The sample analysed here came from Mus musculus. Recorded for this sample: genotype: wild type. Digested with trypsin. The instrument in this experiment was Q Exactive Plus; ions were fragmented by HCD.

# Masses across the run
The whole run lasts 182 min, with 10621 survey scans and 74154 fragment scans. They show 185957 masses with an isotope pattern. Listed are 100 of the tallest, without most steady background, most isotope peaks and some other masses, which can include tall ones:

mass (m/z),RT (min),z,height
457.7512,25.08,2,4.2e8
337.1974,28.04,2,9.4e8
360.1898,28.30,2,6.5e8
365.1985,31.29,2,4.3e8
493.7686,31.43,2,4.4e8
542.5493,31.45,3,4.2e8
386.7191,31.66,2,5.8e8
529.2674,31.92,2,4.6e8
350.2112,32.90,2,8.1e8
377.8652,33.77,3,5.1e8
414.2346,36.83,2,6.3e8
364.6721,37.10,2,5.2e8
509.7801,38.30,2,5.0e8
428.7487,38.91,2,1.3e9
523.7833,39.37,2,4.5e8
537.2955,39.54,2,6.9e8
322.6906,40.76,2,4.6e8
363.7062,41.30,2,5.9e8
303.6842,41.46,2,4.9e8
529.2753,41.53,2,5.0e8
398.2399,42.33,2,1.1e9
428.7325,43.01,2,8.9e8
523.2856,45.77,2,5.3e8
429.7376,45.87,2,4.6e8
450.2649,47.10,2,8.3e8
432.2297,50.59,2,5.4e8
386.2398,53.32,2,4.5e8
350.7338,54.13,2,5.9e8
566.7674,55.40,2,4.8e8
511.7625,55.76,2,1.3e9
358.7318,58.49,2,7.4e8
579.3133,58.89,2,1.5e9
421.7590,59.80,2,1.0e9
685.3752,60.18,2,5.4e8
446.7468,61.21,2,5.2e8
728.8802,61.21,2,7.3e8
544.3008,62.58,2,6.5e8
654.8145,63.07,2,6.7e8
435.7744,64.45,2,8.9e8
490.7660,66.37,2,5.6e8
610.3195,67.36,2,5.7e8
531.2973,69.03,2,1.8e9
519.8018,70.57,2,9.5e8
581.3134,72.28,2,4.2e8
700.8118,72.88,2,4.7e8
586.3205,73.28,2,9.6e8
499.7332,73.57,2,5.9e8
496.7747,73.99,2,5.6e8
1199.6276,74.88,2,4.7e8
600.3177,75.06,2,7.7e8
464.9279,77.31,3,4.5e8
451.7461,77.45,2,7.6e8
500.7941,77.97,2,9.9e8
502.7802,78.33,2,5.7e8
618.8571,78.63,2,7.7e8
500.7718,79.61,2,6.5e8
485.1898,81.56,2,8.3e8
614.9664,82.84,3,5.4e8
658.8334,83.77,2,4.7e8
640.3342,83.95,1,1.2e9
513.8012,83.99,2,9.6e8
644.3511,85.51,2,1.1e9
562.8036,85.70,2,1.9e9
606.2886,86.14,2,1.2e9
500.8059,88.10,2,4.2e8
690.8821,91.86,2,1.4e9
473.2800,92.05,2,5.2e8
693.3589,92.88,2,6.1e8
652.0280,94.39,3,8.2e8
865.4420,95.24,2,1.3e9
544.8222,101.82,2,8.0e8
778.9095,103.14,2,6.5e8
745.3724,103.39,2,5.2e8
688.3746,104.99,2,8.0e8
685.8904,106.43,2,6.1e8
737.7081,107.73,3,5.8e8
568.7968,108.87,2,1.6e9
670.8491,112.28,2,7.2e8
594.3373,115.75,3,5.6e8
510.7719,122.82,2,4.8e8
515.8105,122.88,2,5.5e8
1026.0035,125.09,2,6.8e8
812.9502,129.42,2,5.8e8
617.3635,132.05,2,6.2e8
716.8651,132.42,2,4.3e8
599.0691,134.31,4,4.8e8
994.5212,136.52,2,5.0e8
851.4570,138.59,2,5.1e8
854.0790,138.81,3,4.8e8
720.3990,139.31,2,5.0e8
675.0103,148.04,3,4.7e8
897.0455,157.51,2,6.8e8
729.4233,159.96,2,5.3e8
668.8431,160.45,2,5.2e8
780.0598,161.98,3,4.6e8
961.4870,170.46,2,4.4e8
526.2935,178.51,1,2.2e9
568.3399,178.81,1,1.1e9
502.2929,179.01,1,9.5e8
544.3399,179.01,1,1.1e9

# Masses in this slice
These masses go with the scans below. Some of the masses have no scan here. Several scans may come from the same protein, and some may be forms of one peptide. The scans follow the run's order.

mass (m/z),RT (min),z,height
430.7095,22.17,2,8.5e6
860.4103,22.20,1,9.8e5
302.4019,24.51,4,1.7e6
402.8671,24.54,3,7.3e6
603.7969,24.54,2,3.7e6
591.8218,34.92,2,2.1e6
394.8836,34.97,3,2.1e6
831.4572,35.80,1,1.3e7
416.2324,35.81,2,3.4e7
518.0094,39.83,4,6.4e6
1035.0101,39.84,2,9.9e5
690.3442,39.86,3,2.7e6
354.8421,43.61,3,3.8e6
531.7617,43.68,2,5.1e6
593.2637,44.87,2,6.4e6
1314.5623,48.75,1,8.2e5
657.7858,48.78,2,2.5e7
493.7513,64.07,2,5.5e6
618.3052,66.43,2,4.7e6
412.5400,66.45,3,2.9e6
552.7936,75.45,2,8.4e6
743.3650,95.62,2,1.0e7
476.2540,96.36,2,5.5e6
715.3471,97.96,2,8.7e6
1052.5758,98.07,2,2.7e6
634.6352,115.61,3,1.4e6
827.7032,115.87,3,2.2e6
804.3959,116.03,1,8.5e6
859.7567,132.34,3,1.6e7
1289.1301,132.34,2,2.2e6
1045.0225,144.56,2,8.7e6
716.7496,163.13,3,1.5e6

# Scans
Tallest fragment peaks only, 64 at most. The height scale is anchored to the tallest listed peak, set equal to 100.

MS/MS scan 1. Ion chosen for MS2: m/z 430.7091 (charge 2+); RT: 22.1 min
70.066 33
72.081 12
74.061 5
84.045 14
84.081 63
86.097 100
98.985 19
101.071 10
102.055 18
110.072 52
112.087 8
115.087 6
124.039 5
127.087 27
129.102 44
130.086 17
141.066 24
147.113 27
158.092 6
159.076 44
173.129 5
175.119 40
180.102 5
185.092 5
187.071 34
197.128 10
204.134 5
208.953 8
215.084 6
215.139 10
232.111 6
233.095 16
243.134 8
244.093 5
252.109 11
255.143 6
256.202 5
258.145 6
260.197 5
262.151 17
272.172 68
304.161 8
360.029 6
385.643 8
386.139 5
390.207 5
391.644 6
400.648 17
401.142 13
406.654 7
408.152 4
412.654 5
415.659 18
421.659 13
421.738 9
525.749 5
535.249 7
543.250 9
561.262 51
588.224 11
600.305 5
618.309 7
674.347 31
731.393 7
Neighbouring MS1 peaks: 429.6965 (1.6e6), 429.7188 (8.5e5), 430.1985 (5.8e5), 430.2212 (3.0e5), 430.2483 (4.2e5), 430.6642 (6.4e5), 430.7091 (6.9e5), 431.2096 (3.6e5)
Candidate: GEIEQER
Assignment confidence: fairly confident, 85%
Other contenders: none close
Source protein: Plasma membrane calcium-transporting ATPase 2 (Atp2b2, Q9R0K7) (or a close relative)
Fragment assignments: 84.045 imm E-H2O, 86.097 imm L/I, 101.071 imm Q, 102.055 imm E, 112.087 imm R-NH3, 158.092 y1-NH3, 159.076 a2, 175.119 y1, 187.071 b2, 304.161 y2, 543.250 y4-H2O, 561.262 y4, 674.347 y5

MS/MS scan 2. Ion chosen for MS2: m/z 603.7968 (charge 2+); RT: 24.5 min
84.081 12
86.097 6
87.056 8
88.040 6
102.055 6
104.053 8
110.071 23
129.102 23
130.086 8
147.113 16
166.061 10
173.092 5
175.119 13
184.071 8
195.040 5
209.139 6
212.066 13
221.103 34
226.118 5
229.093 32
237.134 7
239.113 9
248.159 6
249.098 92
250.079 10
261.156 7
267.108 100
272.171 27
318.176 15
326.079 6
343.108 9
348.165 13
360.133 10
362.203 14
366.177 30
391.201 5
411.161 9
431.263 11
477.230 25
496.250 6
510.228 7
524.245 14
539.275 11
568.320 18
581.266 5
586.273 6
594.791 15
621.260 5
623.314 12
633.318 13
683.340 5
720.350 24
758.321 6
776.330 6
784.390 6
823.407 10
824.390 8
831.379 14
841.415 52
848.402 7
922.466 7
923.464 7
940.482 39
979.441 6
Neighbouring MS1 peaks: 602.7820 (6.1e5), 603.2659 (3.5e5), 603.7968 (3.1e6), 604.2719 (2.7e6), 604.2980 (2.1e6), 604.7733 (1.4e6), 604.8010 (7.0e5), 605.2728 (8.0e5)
Candidate: EHVGTDHLGNK
Assignment confidence: confident, 99%
Other contenders: none close
Source protein: NADH dehydrogenase [ubiquinone] 1 alpha subcomplex assembly factor 2 (Ndufaf2, Q59J78)
Fragment assignments: 84.081 imm K-NH3, 86.097 imm L/I, 87.056 imm N, 88.040 imm D, 102.055 a1, 110.071 imm H, 129.102 y1-H2O, 130.086 y1-NH3, 147.113 y1, 209.139 HV-CO internal, 237.134 HV internal, 239.113 a2, 249.098 b2-H2O, 261.156 y2, 267.108 b2, 318.176 y3, 348.165 b3-H2O, 366.177 b3, 411.161 GTDH internal, 431.263 y4, 496.250 a5, 524.245 b5, 539.275 y10++, 568.320 y5, 594.791 parent-H2O++, 621.260 b6-H2O, 683.340 y6, 758.321 b7-H2O, 776.330 b7, 784.390 y7, 823.407 y8-H2O, 824.390 y8-NH3, 841.415 y8, 922.466 y9-H2O, 923.464 y9-NH3, 940.482 y9

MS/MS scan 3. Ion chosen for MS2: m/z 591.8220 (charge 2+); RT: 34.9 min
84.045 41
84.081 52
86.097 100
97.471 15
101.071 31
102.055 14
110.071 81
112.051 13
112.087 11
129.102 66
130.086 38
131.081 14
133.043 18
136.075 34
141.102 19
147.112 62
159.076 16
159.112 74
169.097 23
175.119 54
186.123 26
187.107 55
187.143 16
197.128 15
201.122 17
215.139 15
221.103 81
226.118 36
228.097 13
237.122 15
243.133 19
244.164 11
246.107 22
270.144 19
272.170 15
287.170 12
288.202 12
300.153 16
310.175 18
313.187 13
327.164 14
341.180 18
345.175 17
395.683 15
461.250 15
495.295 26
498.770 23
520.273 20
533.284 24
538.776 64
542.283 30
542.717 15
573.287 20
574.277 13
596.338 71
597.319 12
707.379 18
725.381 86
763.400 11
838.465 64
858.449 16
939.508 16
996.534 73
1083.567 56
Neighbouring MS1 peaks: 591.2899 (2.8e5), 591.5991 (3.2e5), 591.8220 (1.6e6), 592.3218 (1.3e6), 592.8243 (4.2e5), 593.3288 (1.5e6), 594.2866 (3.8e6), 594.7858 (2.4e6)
Candidate: VSGTLETK(cam)YK
Assignment confidence: fairly confident, 90%
Other contenders: none close
Source protein: Non-selective voltage-gated ion channel VDAC2 (Vdac2, Q60930)
Fragment assignments: 84.045 imm E-H2O, 84.081 imm K-NH3, 86.097 imm L/I, 102.055 imm E, 129.102 y1-H2O, 130.086 y1-NH3, 131.081 GT-CO internal, 136.075 imm Y, 147.112 y1, 159.076 GT internal, 159.112 a2, 169.097 b2-H2O, 187.107 b2, 187.143 TL-CO internal, 197.128 TL-H2O internal, 215.139 TL internal, 226.118 b3-H2O, 228.097 SGT-H2O internal, 243.133 LE internal, 246.107 SGT internal, 287.170 TK(cam) internal, 310.175 y2, 327.164 b4-H2O, 345.175 b4, 461.250 y7-H2O++, 495.295 y3, 498.770 y8++, 533.284 y9-H2O++, 542.283 y9++, 596.338 y4, 725.381 y5, 838.465 y6, 939.508 y7, 996.534 y8, 1083.567 y9

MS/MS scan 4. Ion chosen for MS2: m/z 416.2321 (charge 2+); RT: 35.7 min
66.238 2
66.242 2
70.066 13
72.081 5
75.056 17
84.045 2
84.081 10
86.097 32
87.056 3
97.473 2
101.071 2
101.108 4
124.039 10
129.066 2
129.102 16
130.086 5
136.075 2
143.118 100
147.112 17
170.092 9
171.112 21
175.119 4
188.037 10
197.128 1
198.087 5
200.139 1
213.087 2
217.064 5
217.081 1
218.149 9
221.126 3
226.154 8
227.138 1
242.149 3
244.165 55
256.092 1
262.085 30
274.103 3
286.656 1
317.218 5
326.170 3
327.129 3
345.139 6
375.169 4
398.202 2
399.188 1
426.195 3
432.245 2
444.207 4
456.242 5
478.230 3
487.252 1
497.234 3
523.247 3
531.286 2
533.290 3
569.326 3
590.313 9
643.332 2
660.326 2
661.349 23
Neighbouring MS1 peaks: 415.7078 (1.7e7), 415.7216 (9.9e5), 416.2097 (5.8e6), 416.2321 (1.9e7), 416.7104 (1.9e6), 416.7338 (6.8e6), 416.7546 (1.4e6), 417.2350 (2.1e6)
Candidate: GIAGTDVAK
Assignment confidence: confident, 99%
Other contenders: none close
Source protein: Plasma membrane calcium-transporting ATPase 2 (Atp2b2, Q9R0K7) (or a close relative)
Fragment assignments: 72.081 imm V, 84.081 imm K-NH3, 86.097 imm L/I, 101.071 AG-CO internal, 101.108 imm K, 129.066 AG internal, 129.102 y1-H2O, 130.086 y1-NH3, 143.118 a2, 147.112 y1, 171.112 b2, 200.139 y2-H2O, 217.081 TD internal, 218.149 y2, 242.149 b3, 256.092 GTD-H2O internal, 274.103 GTD internal, 286.656 y6-H2O++, 317.218 y3, 345.139 AGTD internal, 432.245 y4, 497.234 b6-H2O, 533.290 y5, 590.313 y6, 643.332 y7-H2O, 661.349 y7

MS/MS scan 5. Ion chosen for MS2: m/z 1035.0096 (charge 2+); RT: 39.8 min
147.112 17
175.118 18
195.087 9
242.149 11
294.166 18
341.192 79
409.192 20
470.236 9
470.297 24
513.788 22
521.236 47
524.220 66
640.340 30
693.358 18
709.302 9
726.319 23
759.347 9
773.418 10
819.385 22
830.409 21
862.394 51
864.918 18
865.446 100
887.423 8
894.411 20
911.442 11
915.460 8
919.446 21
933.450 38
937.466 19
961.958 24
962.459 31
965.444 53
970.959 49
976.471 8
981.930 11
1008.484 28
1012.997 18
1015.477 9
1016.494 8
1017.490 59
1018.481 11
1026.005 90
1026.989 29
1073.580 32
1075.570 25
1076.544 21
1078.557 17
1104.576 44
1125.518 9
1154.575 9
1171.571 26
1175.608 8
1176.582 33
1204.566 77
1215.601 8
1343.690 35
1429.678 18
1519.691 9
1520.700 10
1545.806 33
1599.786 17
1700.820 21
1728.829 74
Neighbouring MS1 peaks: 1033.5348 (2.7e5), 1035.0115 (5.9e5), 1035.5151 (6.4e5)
Candidate: HRDDTTPAAAPAPQGLEHGK
Assignment confidence: confident, 98%
Other contenders: none close
Source protein: FAD-linked sulfhydryl oxidase ALR (Gfer, P56213)
Fragment assignments: 147.112 y1, 195.087 HG internal, 294.166 b2, 341.192 y3, 409.192 b3, 470.236 y4, 524.220 b4, 640.340 y6, 726.319 b6, 864.918 b17++, 865.446 y8, 894.411 b8, 933.450 b18++, 961.958 b19++, 962.459 b19++ 13C, 965.444 b9, 1018.481 b10-H2O, 1026.005 parent-H2O++, 1104.576 y11, 1175.608 y12, 1204.566 b12, 1343.690 y14, 1429.678 b14, 1545.806 y16, 1599.786 b16, 1728.829 b17

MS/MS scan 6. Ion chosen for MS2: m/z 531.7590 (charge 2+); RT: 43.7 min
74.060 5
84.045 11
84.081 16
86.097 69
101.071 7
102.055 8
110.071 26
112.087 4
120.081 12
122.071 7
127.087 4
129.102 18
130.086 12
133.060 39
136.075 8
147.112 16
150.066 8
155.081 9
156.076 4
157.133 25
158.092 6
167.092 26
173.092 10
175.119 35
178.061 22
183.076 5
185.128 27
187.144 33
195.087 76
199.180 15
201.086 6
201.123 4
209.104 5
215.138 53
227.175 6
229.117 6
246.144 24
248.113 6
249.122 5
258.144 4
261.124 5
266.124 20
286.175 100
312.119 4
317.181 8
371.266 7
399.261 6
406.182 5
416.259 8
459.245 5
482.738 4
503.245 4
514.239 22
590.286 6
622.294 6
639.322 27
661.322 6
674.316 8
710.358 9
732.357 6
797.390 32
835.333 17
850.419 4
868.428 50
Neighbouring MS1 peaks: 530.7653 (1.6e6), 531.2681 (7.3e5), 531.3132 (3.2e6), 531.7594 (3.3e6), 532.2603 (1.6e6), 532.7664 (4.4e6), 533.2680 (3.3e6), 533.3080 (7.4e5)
Candidate: GHASAPYFGR
Assignment confidence: confident, 99%
Other contenders: none close
Source protein: NADH dehydrogenase [ubiquinone] 1 alpha subcomplex assembly factor 2 (Ndufaf2, Q59J78)
Fragment assignments: 110.071 imm H, 112.087 imm R-NH3, 120.081 imm F, 136.075 imm Y, 158.092 y1-NH3, 167.092 a2, 175.119 y1, 195.087 b2, 248.113 b3-H2O, 261.124 b6++, 266.124 b3, 406.182 b5-H2O, 503.245 y9++, 622.294 y5-NH3, 639.322 y5, 710.358 y6, 797.390 y7, 850.419 y8-H2O, 868.428 y8
Likely interfering peptide: EAEAAMFHR, 2+, precursor 531.25. Ions: 201.086 b2, 459.245 y3, 590.286 y4, 661.322 y5, 732.357 y6

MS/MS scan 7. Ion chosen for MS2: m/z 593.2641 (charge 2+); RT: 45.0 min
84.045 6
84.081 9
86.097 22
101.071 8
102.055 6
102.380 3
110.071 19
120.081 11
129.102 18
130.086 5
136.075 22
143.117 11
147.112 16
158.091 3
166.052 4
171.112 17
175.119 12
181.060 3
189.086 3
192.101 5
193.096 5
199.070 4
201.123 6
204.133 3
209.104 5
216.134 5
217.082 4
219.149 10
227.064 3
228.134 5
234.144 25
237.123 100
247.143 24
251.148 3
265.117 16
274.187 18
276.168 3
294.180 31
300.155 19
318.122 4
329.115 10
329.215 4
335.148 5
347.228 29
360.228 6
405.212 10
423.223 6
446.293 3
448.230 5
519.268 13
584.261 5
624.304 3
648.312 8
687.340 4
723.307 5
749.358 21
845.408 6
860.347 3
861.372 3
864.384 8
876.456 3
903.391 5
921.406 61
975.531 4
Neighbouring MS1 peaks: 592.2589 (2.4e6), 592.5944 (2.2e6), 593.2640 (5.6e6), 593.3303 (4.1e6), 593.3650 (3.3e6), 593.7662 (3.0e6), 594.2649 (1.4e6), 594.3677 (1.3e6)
Candidate: TYGDTEAIC(cam)R
Assignment confidence: confident, 99%
Other contenders: none close
Source protein: Plasma membrane calcium-transporting ATPase 2 (Atp2b2, Q9R0K7)
Fragment assignments: 84.045 imm E-H2O, 86.097 imm L/I, 102.055 imm E, 136.075 imm Y, 158.091 y1-NH3, 175.119 y1, 189.086 DT-CO internal, 199.070 DT-H2O internal, 217.082 DT internal, 237.123 a2, 265.117 b2, 318.122 y2-NH3, 335.148 y2, 448.230 y3, 519.268 y4, 584.261 parent-H2O++, 648.312 y5, 749.358 y6, 864.384 y7, 903.391 y8-H2O, 921.406 y8

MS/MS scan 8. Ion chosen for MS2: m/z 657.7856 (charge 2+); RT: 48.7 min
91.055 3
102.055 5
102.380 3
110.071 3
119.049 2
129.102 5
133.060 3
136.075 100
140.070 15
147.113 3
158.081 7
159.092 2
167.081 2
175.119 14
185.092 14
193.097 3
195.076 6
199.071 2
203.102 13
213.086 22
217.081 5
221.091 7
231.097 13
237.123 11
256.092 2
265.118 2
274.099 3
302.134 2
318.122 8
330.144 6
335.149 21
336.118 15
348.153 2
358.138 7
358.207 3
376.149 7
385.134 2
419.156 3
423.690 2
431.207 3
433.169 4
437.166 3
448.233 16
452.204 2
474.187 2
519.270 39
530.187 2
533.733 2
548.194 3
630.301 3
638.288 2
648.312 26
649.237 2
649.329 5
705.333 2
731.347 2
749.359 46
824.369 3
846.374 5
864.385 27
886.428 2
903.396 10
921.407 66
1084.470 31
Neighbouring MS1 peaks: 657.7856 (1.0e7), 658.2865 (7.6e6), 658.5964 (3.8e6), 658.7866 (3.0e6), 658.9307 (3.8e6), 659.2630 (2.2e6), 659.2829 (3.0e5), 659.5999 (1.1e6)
Compared with scan 7, this peptide measures about 129.04 Da heavier. Shared peaks include scan 7's y1, y2, y3, y4, y5, y6, y7 and y8.
Candidate: ETYGDTEAIC(cam)R
Assignment confidence: confident, 99%
Other contenders: none close
Source protein: Plasma membrane calcium-transporting ATPase 2 (Atp2b2, Q9R0K7)
Fragment assignments: 102.055 a1, 136.075 imm Y, 175.119 y1, 193.097 YG-CO internal, 199.071 DT-H2O internal, 203.102 a2, 213.086 b2-H2O, 217.081 DT internal, 221.091 YG internal, 231.097 b2, 237.123 TY-CO internal, 265.118 TY internal, 302.134 TEA internal, 318.122 y2-NH3, 335.149 y2, 336.118 YGD internal, 376.149 b3-H2O, 423.690 y7-H2O++, 431.207 y3-NH3, 433.169 b4-H2O, 437.166 TYGD internal, 448.233 y3, 452.204 y8-H2O++, 519.270 y4, 533.733 y9-H2O++, 548.194 b5-H2O, 630.301 y5-H2O, 648.312 y5, 731.347 y6-H2O, 749.359 y6, 846.374 y7-H2O, 864.385 y7, 903.396 y8-H2O, 921.407 y8, 1084.470 y9

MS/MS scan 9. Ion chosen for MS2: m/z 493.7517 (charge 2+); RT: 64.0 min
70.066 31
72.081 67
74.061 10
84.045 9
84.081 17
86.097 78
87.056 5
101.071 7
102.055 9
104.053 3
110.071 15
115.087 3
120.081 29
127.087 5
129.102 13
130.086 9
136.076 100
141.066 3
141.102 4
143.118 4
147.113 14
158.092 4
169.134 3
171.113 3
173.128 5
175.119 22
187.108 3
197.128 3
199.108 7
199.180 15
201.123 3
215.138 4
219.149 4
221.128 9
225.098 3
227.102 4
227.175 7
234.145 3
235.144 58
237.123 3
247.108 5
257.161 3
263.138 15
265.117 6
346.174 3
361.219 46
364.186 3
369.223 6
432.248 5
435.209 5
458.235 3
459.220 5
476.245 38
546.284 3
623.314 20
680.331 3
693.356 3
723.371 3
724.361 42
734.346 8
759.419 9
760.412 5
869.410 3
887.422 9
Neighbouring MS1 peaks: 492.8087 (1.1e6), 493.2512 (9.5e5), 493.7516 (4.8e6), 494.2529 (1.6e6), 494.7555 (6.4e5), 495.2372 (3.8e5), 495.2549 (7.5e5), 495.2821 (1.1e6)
Candidate: VYTFN(deam)SVR
Assignment confidence: confident, 99%
Other contenders: none close
Source protein: Plasma membrane calcium-transporting ATPase 2 (Atp2b2, Q9R0K7) (or a close relative)
Fragment assignments: 72.081 imm V, 74.061 imm T, 120.081 imm F, 136.076 imm Y, 158.092 y1-NH3, 175.119 y1, 187.108 SV internal, 235.144 a2, 237.123 YT-CO internal, 247.108 YT-H2O internal, 257.161 y2-NH3, 263.138 b2, 265.117 YT internal, 346.174 b3-H2O, 361.219 y3, 364.186 b3, 435.209 y7-H2O++, 458.235 y4-H2O, 459.220 y4-NH3, 476.245 y4, 623.314 y5, 724.361 y6, 869.410 y7-H2O, 887.422 y7

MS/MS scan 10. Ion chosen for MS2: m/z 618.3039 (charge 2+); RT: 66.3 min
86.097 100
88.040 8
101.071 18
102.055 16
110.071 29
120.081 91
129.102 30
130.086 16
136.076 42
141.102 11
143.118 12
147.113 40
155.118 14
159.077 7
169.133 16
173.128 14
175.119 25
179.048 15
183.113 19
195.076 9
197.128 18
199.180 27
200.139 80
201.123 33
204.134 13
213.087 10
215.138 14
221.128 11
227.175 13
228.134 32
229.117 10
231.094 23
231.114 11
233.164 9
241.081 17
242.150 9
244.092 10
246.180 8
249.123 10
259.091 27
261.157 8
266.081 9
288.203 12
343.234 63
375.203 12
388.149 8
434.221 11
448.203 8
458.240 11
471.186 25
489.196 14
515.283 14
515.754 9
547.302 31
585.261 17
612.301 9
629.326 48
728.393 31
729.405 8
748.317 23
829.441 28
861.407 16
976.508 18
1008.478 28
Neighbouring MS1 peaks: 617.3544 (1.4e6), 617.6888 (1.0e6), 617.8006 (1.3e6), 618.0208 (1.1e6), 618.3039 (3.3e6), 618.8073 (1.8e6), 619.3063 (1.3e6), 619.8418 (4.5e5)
Candidate: NIFIYHEDGK
Assignment confidence: fairly confident, 95%
Other contenders: none close
Source protein: ArfGAP with dual PH domains 1 (Adap1, E9PY16)
Fragment assignments: 86.097 imm L/I, 88.040 imm D, 102.055 imm E, 110.071 imm H, 120.081 imm F, 129.102 y1-H2O, 130.086 y1-NH3, 136.076 imm Y, 147.113 y1, 200.139 a2, 204.134 y2, 228.134 b2, 375.203 b3, 448.203 y4, 585.261 y5, 748.317 y6, 861.407 y7, 1008.478 y8
Likely interfering peptide: EEFTVNGDPVK, 2+, precursor 617.80. Ions: 246.180 y2, 259.091 b2, 343.234 y3, 515.283 y5, 629.326 y6, 728.393 y7, 829.441 y8, 976.508 y9

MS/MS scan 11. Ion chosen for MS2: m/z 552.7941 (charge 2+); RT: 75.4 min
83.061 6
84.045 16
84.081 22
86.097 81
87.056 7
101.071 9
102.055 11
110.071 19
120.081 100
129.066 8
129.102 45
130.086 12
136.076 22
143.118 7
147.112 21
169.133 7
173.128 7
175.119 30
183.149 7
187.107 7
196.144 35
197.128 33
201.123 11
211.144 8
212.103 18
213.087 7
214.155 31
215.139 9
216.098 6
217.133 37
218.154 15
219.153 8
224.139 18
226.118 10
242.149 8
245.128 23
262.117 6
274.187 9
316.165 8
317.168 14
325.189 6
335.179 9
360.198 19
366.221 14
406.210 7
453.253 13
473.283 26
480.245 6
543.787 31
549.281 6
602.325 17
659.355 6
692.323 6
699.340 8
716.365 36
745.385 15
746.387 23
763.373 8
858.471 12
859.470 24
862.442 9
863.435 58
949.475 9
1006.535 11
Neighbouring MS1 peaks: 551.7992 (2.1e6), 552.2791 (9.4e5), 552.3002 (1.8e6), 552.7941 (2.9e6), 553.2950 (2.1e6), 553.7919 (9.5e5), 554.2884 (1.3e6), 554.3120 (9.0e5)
Candidate: QLFNEINAR
Assignment confidence: confident, 99%
Other contenders: none close
Source protein: Plasma membrane calcium-transporting ATPase 2 (Atp2b2, Q9R0K7) (or a close relative)
Fragment assignments: 84.045 imm E-H2O, 86.097 imm L/I, 87.056 imm N, 101.071 a1, 102.055 imm E, 120.081 imm F, 175.119 y1, 214.155 a2, 224.139 b2-H2O, 242.149 b2, 262.117 FN internal, 360.198 y3, 473.283 y4, 480.245 y8-NH3++, 543.787 parent-H2O++, 602.325 y5, 699.340 y6-NH3, 716.365 y6, 745.385 b6, 863.435 y7

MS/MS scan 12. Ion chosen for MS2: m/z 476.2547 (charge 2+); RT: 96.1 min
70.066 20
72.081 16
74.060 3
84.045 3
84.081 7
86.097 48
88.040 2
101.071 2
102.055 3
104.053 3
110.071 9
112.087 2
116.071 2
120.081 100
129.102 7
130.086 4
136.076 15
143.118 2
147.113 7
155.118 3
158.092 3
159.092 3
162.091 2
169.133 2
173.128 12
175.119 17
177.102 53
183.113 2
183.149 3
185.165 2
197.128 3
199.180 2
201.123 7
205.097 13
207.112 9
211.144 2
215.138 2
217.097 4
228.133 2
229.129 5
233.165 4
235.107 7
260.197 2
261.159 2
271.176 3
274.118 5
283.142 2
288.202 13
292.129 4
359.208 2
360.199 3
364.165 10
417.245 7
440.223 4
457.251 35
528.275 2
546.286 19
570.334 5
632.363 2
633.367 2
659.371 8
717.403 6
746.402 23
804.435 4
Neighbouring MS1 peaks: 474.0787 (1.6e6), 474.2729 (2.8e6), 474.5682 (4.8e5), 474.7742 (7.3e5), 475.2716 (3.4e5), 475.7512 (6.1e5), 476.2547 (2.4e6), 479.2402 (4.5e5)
Candidate: FSFLPGGAR
Assignment confidence: confident, 99%
Other contenders: none close
Source protein: FAD-linked sulfhydryl oxidase ALR (Gfer, P56213)
Fragment assignments: 70.066 imm P, 86.097 imm L/I, 112.087 imm R-NH3, 120.081 imm F, 158.092 y1-NH3, 175.119 y1, 183.149 LP-CO internal, 207.112 a2, 211.144 LP internal, 217.097 b2-H2O, 229.129 y5++, 233.165 FL-CO internal, 235.107 b2, 261.159 FL internal, 283.142 PGGA internal, 359.208 y7++, 360.199 y4, 364.165 b3-H2O, 440.223 y5-NH3, 457.251 y5, 570.334 y6, 717.403 y7, 804.435 y8

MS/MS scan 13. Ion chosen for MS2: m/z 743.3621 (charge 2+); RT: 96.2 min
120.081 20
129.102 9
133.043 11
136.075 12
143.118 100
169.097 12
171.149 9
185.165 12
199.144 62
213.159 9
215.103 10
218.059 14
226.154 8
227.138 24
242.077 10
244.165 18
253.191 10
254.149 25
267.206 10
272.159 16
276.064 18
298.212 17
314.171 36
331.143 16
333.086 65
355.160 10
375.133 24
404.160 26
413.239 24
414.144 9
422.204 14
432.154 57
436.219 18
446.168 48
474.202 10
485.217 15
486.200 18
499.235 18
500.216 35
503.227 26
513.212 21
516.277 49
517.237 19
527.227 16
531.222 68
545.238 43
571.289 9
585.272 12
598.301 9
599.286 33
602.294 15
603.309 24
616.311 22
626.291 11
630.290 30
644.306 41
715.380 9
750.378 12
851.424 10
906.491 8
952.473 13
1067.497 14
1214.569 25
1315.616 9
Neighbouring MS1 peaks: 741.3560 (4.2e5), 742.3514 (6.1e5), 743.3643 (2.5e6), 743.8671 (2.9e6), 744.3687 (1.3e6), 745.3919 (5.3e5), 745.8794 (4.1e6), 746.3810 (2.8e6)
Candidate: (cam)-LTFDTTFSPNTGK
Assignment confidence: fairly confident, 85%
Other contenders: none close
Source protein: Non-selective voltage-gated ion channel VDAC2 (Vdac2, Q60930)
Fragment assignments: 120.081 imm F, 129.102 y1-H2O, 143.118 a1, 244.165 a2, 254.149 b2-H2O, 272.159 b2, 516.277 y5, 603.309 y6, 750.378 y7, 851.424 y8, 952.473 y9, 1067.497 b9, 1214.569 y11, 1315.616 y12

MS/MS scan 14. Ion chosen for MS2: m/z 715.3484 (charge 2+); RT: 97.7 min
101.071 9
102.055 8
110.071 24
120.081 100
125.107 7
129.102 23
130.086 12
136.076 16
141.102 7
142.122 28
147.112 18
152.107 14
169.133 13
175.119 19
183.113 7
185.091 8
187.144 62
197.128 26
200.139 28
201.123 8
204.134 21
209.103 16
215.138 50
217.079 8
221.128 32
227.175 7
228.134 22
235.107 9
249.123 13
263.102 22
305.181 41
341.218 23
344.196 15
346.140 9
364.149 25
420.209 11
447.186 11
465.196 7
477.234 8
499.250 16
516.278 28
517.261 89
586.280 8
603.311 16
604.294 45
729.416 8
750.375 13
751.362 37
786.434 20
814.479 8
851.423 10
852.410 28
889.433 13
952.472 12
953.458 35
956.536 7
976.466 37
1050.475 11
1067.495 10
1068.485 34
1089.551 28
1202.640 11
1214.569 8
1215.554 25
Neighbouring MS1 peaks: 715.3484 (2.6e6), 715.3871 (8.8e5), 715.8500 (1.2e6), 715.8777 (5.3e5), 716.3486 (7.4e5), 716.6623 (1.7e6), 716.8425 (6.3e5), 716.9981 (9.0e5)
Candidate: LTFDTTFSPN(deam)TGK
Assignment confidence: confident, 99%
Other contenders: none close
Source protein: Non-selective voltage-gated ion channel VDAC2 (Vdac2, Q60930)
Fragment assignments: 120.081 imm F, 129.102 y1-H2O, 130.086 y1-NH3, 147.112 y1, 185.091 SP internal, 187.144 a2, 197.128 b2-H2O, 204.134 y2, 215.138 b2, 221.128 TF-CO internal, 235.107 FS internal, 249.123 TF internal, 263.102 FD internal, 305.181 y3, 344.196 b3-H2O, 346.140 TFD-H2O internal, 364.149 TFD internal, 420.209 y4, 447.186 FSPN(deam) internal, 465.196 TFDT internal, 477.234 b4, 499.250 y5-H2O, 517.261 y5, 586.280 y6-H2O, 604.294 y6, 751.362 y7, 852.410 y8, 953.458 y9, 1050.475 y10-H2O, 1068.485 y10, 1215.554 y11

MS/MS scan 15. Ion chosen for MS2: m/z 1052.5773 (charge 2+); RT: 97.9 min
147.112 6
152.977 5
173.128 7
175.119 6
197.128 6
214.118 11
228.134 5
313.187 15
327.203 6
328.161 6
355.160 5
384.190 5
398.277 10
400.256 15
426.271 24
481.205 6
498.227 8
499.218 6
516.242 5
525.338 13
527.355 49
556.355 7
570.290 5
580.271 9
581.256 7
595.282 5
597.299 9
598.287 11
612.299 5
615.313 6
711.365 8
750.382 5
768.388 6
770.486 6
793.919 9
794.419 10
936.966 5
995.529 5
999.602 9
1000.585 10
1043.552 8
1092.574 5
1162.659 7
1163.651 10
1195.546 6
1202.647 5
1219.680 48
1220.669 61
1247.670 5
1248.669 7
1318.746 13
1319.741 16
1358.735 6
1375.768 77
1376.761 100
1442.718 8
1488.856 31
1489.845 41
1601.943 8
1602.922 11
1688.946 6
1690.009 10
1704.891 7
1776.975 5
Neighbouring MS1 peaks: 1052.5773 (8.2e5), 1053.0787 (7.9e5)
Candidate: VNNSSLIGVGYTQTLRPGVK as its M+1 isotope
Assignment confidence: leaning, 75%
Other contenders: VNNSSLIGVGYTQ(deam)TLRPGVK, doubtful, 10%
Source protein: Non-selective voltage-gated ion channel VDAC2 (Vdac2, Q60930)
Fragment assignments under the best match: 147.112 y1, 214.118 b2, 327.203 IGVG internal, 328.161 b3, 400.256 y4, 556.355 y5, 597.299 b6-H2O, 598.287 b6-NH3, 615.313 b6, 711.365 b7-NH3, 768.388 b8-NH3, 770.486 y7, 999.602 y9, 1043.552 parent-NH3++, 1162.659 y10, 1202.647 y11-NH3, 1219.680 y11, 1318.746 y12, 1319.741 y12 13C, 1358.735 y13-NH3, 1375.768 y13, 1376.761 y13 13C, 1488.856 y14, 1601.943 y15, 1688.946 y16

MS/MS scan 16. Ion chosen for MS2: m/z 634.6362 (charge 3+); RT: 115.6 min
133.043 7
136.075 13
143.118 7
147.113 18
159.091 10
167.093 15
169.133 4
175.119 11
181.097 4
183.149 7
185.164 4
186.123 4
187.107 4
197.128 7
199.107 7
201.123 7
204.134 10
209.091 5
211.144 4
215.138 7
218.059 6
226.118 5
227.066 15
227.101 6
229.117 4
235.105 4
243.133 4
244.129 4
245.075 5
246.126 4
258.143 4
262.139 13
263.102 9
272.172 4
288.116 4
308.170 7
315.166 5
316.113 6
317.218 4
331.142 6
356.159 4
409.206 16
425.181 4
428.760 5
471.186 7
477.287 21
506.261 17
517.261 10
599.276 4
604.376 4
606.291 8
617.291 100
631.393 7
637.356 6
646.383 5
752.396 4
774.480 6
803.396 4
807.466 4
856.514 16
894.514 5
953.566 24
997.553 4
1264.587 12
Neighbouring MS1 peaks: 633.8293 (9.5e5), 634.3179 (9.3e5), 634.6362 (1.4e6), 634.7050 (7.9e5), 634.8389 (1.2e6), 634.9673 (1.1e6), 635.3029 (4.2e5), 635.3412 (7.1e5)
Candidate: C(cam)GIIH(cam)PGEDFLC(cam)LEGK
Assignment confidence: doubtful, 20%
Other contenders: C(cam)GILH(cam)PGEDFLC(cam)LEGK, doubtful, 20%
Source protein: Plasma membrane calcium-transporting ATPase 2 (Atp2b2, Q9R0K7) (or a close relative), if the peptide is right
Fragment assignments under the best match: 133.043 a1, 147.113 y1, 167.093 y3++, 186.123 y2-H2O, 187.107 y2-NH3, 204.134 y2, 218.059 b2, 315.166 y3-H2O, 331.142 b3, 606.291 y5, 1264.587 y11

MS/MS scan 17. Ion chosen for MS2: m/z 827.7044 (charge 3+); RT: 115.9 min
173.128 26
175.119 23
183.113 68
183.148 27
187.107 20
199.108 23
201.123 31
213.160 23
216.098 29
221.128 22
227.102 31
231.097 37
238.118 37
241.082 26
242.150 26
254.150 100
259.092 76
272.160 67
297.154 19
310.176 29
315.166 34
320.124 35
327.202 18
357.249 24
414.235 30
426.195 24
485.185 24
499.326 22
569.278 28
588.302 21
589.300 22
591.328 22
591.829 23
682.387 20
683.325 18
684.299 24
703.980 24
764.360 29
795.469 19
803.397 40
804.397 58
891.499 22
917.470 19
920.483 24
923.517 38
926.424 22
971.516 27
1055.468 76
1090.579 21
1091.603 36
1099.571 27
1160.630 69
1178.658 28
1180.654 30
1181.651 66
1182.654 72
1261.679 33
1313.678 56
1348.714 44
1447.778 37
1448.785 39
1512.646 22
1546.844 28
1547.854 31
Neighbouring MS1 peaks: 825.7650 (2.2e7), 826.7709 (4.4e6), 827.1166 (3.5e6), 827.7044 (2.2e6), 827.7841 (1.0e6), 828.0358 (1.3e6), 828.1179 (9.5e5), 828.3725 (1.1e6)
Candidate: EEIPEEELNEDVEEIDH(cam)AER
Assignment confidence: doubtful, 35%
Other contenders: none close
Source protein: Plasma membrane calcium-transporting ATPase 2 (Atp2b2, Q9R0K7), if the peptide is right
Fragment assignments: 175.119 y1, 231.097 a2, 241.082 b2-H2O, 259.092 b2, 569.278 y4, 684.299 y5, 926.424 y7, 1055.468 y8, 1512.646 y12

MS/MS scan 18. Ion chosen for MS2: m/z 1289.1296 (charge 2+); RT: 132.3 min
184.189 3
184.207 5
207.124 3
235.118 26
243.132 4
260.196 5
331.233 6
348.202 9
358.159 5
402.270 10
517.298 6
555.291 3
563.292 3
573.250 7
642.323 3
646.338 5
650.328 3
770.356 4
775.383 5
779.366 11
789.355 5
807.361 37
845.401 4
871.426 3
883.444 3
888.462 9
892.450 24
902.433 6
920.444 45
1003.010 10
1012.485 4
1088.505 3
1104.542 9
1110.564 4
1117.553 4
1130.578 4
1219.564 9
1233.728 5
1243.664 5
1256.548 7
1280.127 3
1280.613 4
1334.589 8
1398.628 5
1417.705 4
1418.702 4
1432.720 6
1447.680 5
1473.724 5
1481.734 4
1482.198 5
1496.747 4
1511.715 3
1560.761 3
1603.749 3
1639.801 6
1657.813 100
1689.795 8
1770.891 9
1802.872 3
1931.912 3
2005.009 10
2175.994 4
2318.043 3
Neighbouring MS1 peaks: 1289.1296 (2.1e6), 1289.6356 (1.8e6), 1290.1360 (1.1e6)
Candidate: IEDSQPHIPLIDDTDLEEDAALK
Assignment confidence: confident, 99%
Other contenders: none close
Source protein: Plasma membrane calcium-transporting ATPase 2 (Atp2b2, Q9R0K7)
Fragment assignments: 207.124 PH-CO internal, 235.118 PH internal, 243.132 b2, 260.196 y2, 331.233 y3, 348.202 PHI internal, 358.159 b3, 402.270 y4, 517.298 y5, 573.250 b5, 646.338 y6, 775.383 y7, 779.366 b14-NH3++, 789.355 b7-H2O, 807.361 b7, 845.401 b15++, 871.426 y8-NH3, 888.462 y8, 892.450 a8, 902.433 b8-H2O, 920.444 b8, 1003.010 y18++, 1088.505 b19++, 1104.542 y10, 1110.564 y20++, 1130.578 b10, 1219.564 y11, 1243.664 b11, 1280.127 parent-H2O++, 1280.613 parent-NH3++, 1334.589 y12, 1447.680 y13, 1473.724 b13, 1560.761 y14, 1639.801 y15-H2O, 1657.813 y15, 1689.795 b15, 1770.891 y16, 1802.872 b16, 1931.912 b17, 2005.009 y18, 2175.994 b19, 2318.043 b21

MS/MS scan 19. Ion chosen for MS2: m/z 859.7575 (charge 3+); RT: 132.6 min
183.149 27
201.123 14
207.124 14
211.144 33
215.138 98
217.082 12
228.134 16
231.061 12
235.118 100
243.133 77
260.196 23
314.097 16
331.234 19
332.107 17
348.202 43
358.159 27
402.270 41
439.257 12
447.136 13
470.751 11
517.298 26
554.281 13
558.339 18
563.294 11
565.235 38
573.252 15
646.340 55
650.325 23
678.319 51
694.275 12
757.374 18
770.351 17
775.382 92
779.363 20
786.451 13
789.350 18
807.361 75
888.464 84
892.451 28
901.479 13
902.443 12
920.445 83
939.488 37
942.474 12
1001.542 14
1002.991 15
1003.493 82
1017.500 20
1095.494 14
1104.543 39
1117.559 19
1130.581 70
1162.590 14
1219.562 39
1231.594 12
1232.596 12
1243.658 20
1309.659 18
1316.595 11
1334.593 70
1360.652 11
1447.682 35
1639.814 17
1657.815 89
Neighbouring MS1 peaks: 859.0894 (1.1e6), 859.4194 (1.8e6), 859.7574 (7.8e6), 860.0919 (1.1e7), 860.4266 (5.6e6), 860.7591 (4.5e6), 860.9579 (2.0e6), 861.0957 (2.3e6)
Same neutral mass as scan 18, in a different charge state and at about the same time. Recurring here: that scan's y6, y7, y8, y10, y11, y12, y13 and y15.
Candidate: IEDSQPHIPLIDDTDLEEDAALK
Assignment confidence: confident, 99%
Other contenders: none close
Source protein: Plasma membrane calcium-transporting ATPase 2 (Atp2b2, Q9R0K7)
Fragment assignments: 183.149 IP-CO internal, 207.124 PH-CO internal, 211.144 IP internal, 215.138 a2, 217.082 DT internal, 231.061 DD internal, 235.118 PH internal, 243.133 b2, 260.196 y2, 314.097 EDS-H2O internal, 331.234 y3, 332.107 EDS internal, 348.202 PHI internal, 358.159 b3, 402.270 y4, 439.257 PLID internal, 447.136 DDTD internal, 517.298 y5, 554.281 PLIDD internal, 558.339 PHIPL internal, 573.252 b5, 646.340 y6, 757.374 y7-H2O, 775.382 y7, 779.363 a7, 789.350 b7-H2O, 807.361 b7, 888.464 y8, 892.451 a8, 902.443 b8-H2O, 920.445 b8, 1003.493 y9, 1017.500 b9, 1104.543 y10, 1130.581 b10, 1219.562 y11, 1232.596 y22++, 1243.658 b11, 1334.593 y12, 1447.682 y13, 1639.814 y15-H2O, 1657.815 y15

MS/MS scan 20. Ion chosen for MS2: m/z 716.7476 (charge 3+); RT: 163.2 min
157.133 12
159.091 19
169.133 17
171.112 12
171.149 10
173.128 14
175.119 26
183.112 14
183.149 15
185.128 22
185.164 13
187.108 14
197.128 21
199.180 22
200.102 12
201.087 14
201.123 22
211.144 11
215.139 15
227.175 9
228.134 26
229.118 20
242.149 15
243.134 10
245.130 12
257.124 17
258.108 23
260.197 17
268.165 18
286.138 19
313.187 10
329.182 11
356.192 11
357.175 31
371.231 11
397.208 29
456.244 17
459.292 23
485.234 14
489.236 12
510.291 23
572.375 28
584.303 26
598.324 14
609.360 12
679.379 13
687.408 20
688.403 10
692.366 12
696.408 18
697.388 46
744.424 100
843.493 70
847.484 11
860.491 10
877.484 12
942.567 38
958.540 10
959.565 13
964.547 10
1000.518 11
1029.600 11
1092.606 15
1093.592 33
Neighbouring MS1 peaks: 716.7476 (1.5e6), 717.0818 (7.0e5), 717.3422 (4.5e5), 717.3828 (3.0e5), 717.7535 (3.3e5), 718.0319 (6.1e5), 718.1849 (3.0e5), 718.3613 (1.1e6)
Candidate: AGQ(deam)VVQIPVAEIVVGDIAQIK
Assignment confidence: leaning, 75%
Other contenders: AGQVVQ(deam)IPVAEIVVGDIAQIK, doubtful, 15%
Source protein: Plasma membrane calcium-transporting ATPase 2 (Atp2b2, Q9R0K7)
Fragment assignments under the best match: 157.133 IA-CO internal, 169.133 PV-CO internal, 171.112 VA internal, 183.149 IP-CO internal, 185.128 IA internal, 197.128 PV internal, 200.102 AQ internal, 201.087 AE internal, 201.123 Q(deam)V-CO internal, 211.144 IP internal, 215.139 EI-CO internal, 228.134 VQ internal, 229.118 Q(deam)V internal, 242.149 QI internal, 243.134 EI internal, 258.108 b3, 260.197 y2, 268.165 PVA internal, 286.138 GQ(deam)V internal, 313.187 IAQ internal, 329.182 a4, 357.175 b4, 371.231 y3-NH3, 397.208 PVAE internal, 456.244 b5, 459.292 y4, 510.291 PVAEI internal, 572.375 y5, 584.303 b6, 609.360 PVAEIV internal, 679.379 b7-H2O, 687.408 y6, 697.388 b7, 744.424 y7, 843.493 y8, 942.567 y9, 964.547 b10, 1093.592 b11

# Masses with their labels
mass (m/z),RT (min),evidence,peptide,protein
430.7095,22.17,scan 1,GEIEQER,Atp2b2 (or a close relative)
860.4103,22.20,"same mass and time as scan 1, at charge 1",GEIEQER,Atp2b2 (or a close relative)
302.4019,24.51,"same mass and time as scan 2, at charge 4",EHVGTDHLGNK,Ndufaf2
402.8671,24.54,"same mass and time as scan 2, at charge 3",EHVGTDHLGNK,Ndufaf2
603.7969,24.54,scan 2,EHVGTDHLGNK,Ndufaf2
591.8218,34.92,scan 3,VSGTLETK(cam)YK,Vdac2
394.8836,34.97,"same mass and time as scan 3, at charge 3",VSGTLETK(cam)YK,Vdac2
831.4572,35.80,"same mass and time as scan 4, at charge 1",GIAGTDVAK,Atp2b2 (or a close relative)
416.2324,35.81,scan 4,GIAGTDVAK,Atp2b2 (or a close relative)
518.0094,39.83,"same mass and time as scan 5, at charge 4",HRDDTTPAAAPAPQGLEHGK,Gfer
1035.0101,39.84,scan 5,HRDDTTPAAAPAPQGLEHGK,Gfer
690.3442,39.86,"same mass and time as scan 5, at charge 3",HRDDTTPAAAPAPQGLEHGK,Gfer
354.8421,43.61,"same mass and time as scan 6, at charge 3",GHASAPYFGR,Ndufaf2
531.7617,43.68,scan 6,GHASAPYFGR,Ndufaf2
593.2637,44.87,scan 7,TYGDTEAIC(cam)R,Atp2b2
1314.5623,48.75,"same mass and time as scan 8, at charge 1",ETYGDTEAIC(cam)R,Atp2b2
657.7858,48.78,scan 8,ETYGDTEAIC(cam)R,Atp2b2
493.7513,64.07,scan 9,VYTFN(deam)SVR,Atp2b2 (or a close relative)
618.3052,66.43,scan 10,NIFIYHEDGK,Adap1
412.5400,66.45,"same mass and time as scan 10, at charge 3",NIFIYHEDGK,Adap1
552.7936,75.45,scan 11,QLFNEINAR,Atp2b2 (or a close relative)
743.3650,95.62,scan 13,(cam)-LTFDTTFSPNTGK,Vdac2
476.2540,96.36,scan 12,FSFLPGGAR,Gfer
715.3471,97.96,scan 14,LTFDTTFSPN(deam)TGK,Vdac2
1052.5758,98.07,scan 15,VNNSSLIGVGYTQTLRPGVK as its M+1 isotope (uncertain),Vdac2
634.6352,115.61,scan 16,C(cam)GIIH(cam)PGEDFLC(cam)LEGK (only a guess),"Atp2b2 (or a close relative), if the peptide is right"
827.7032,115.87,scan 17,EEIPEEELNEDVEEIDH(cam)AER (only a guess),"Atp2b2, if the peptide is right"
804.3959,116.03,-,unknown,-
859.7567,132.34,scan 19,IEDSQPHIPLIDDTDLEEDAALK,Atp2b2
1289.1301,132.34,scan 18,IEDSQPHIPLIDDTDLEEDAALK,Atp2b2
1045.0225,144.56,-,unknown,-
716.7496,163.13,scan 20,AGQ(deam)VVQIPVAEIVVGDIAQIK (site uncertain),Atp2b2

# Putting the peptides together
- Scans 1, 4, 7, 8, 9, 11, 18, 19 and 20: 8 peptides of Plasma membrane calcium-transporting ATPase 2 (Atp2b2, Q9R0K7). These scans cover residues 48-58, 197-217, 554-561, 726-732, 793-801, 961-969 and 1130-1152 of its 1198 residues. 4 of the peptides could also come from a close relative. Scans 16 and 17 may belong here too.
- Scans 2 and 6: 2 peptides of NADH dehydrogenase [ubiquinone] 1 alpha subcomplex assembly factor 2 (Ndufaf2, Q59J78). These scans cover residues 21-31 and 130-139 of its 168 residues.
- Scans 3, 13, 14 and 15: 3 peptides of Non-selective voltage-gated ion channel VDAC2 (Vdac2, Q60930). These scans cover residues 66-75, 109-121 and 249-268 of its 295 residues.
- Scans 5 and 12: 2 peptides of FAD-linked sulfhydryl oxidase ALR (Gfer, P56213). These scans cover residues 16-24 and 42-61 of its 198 residues.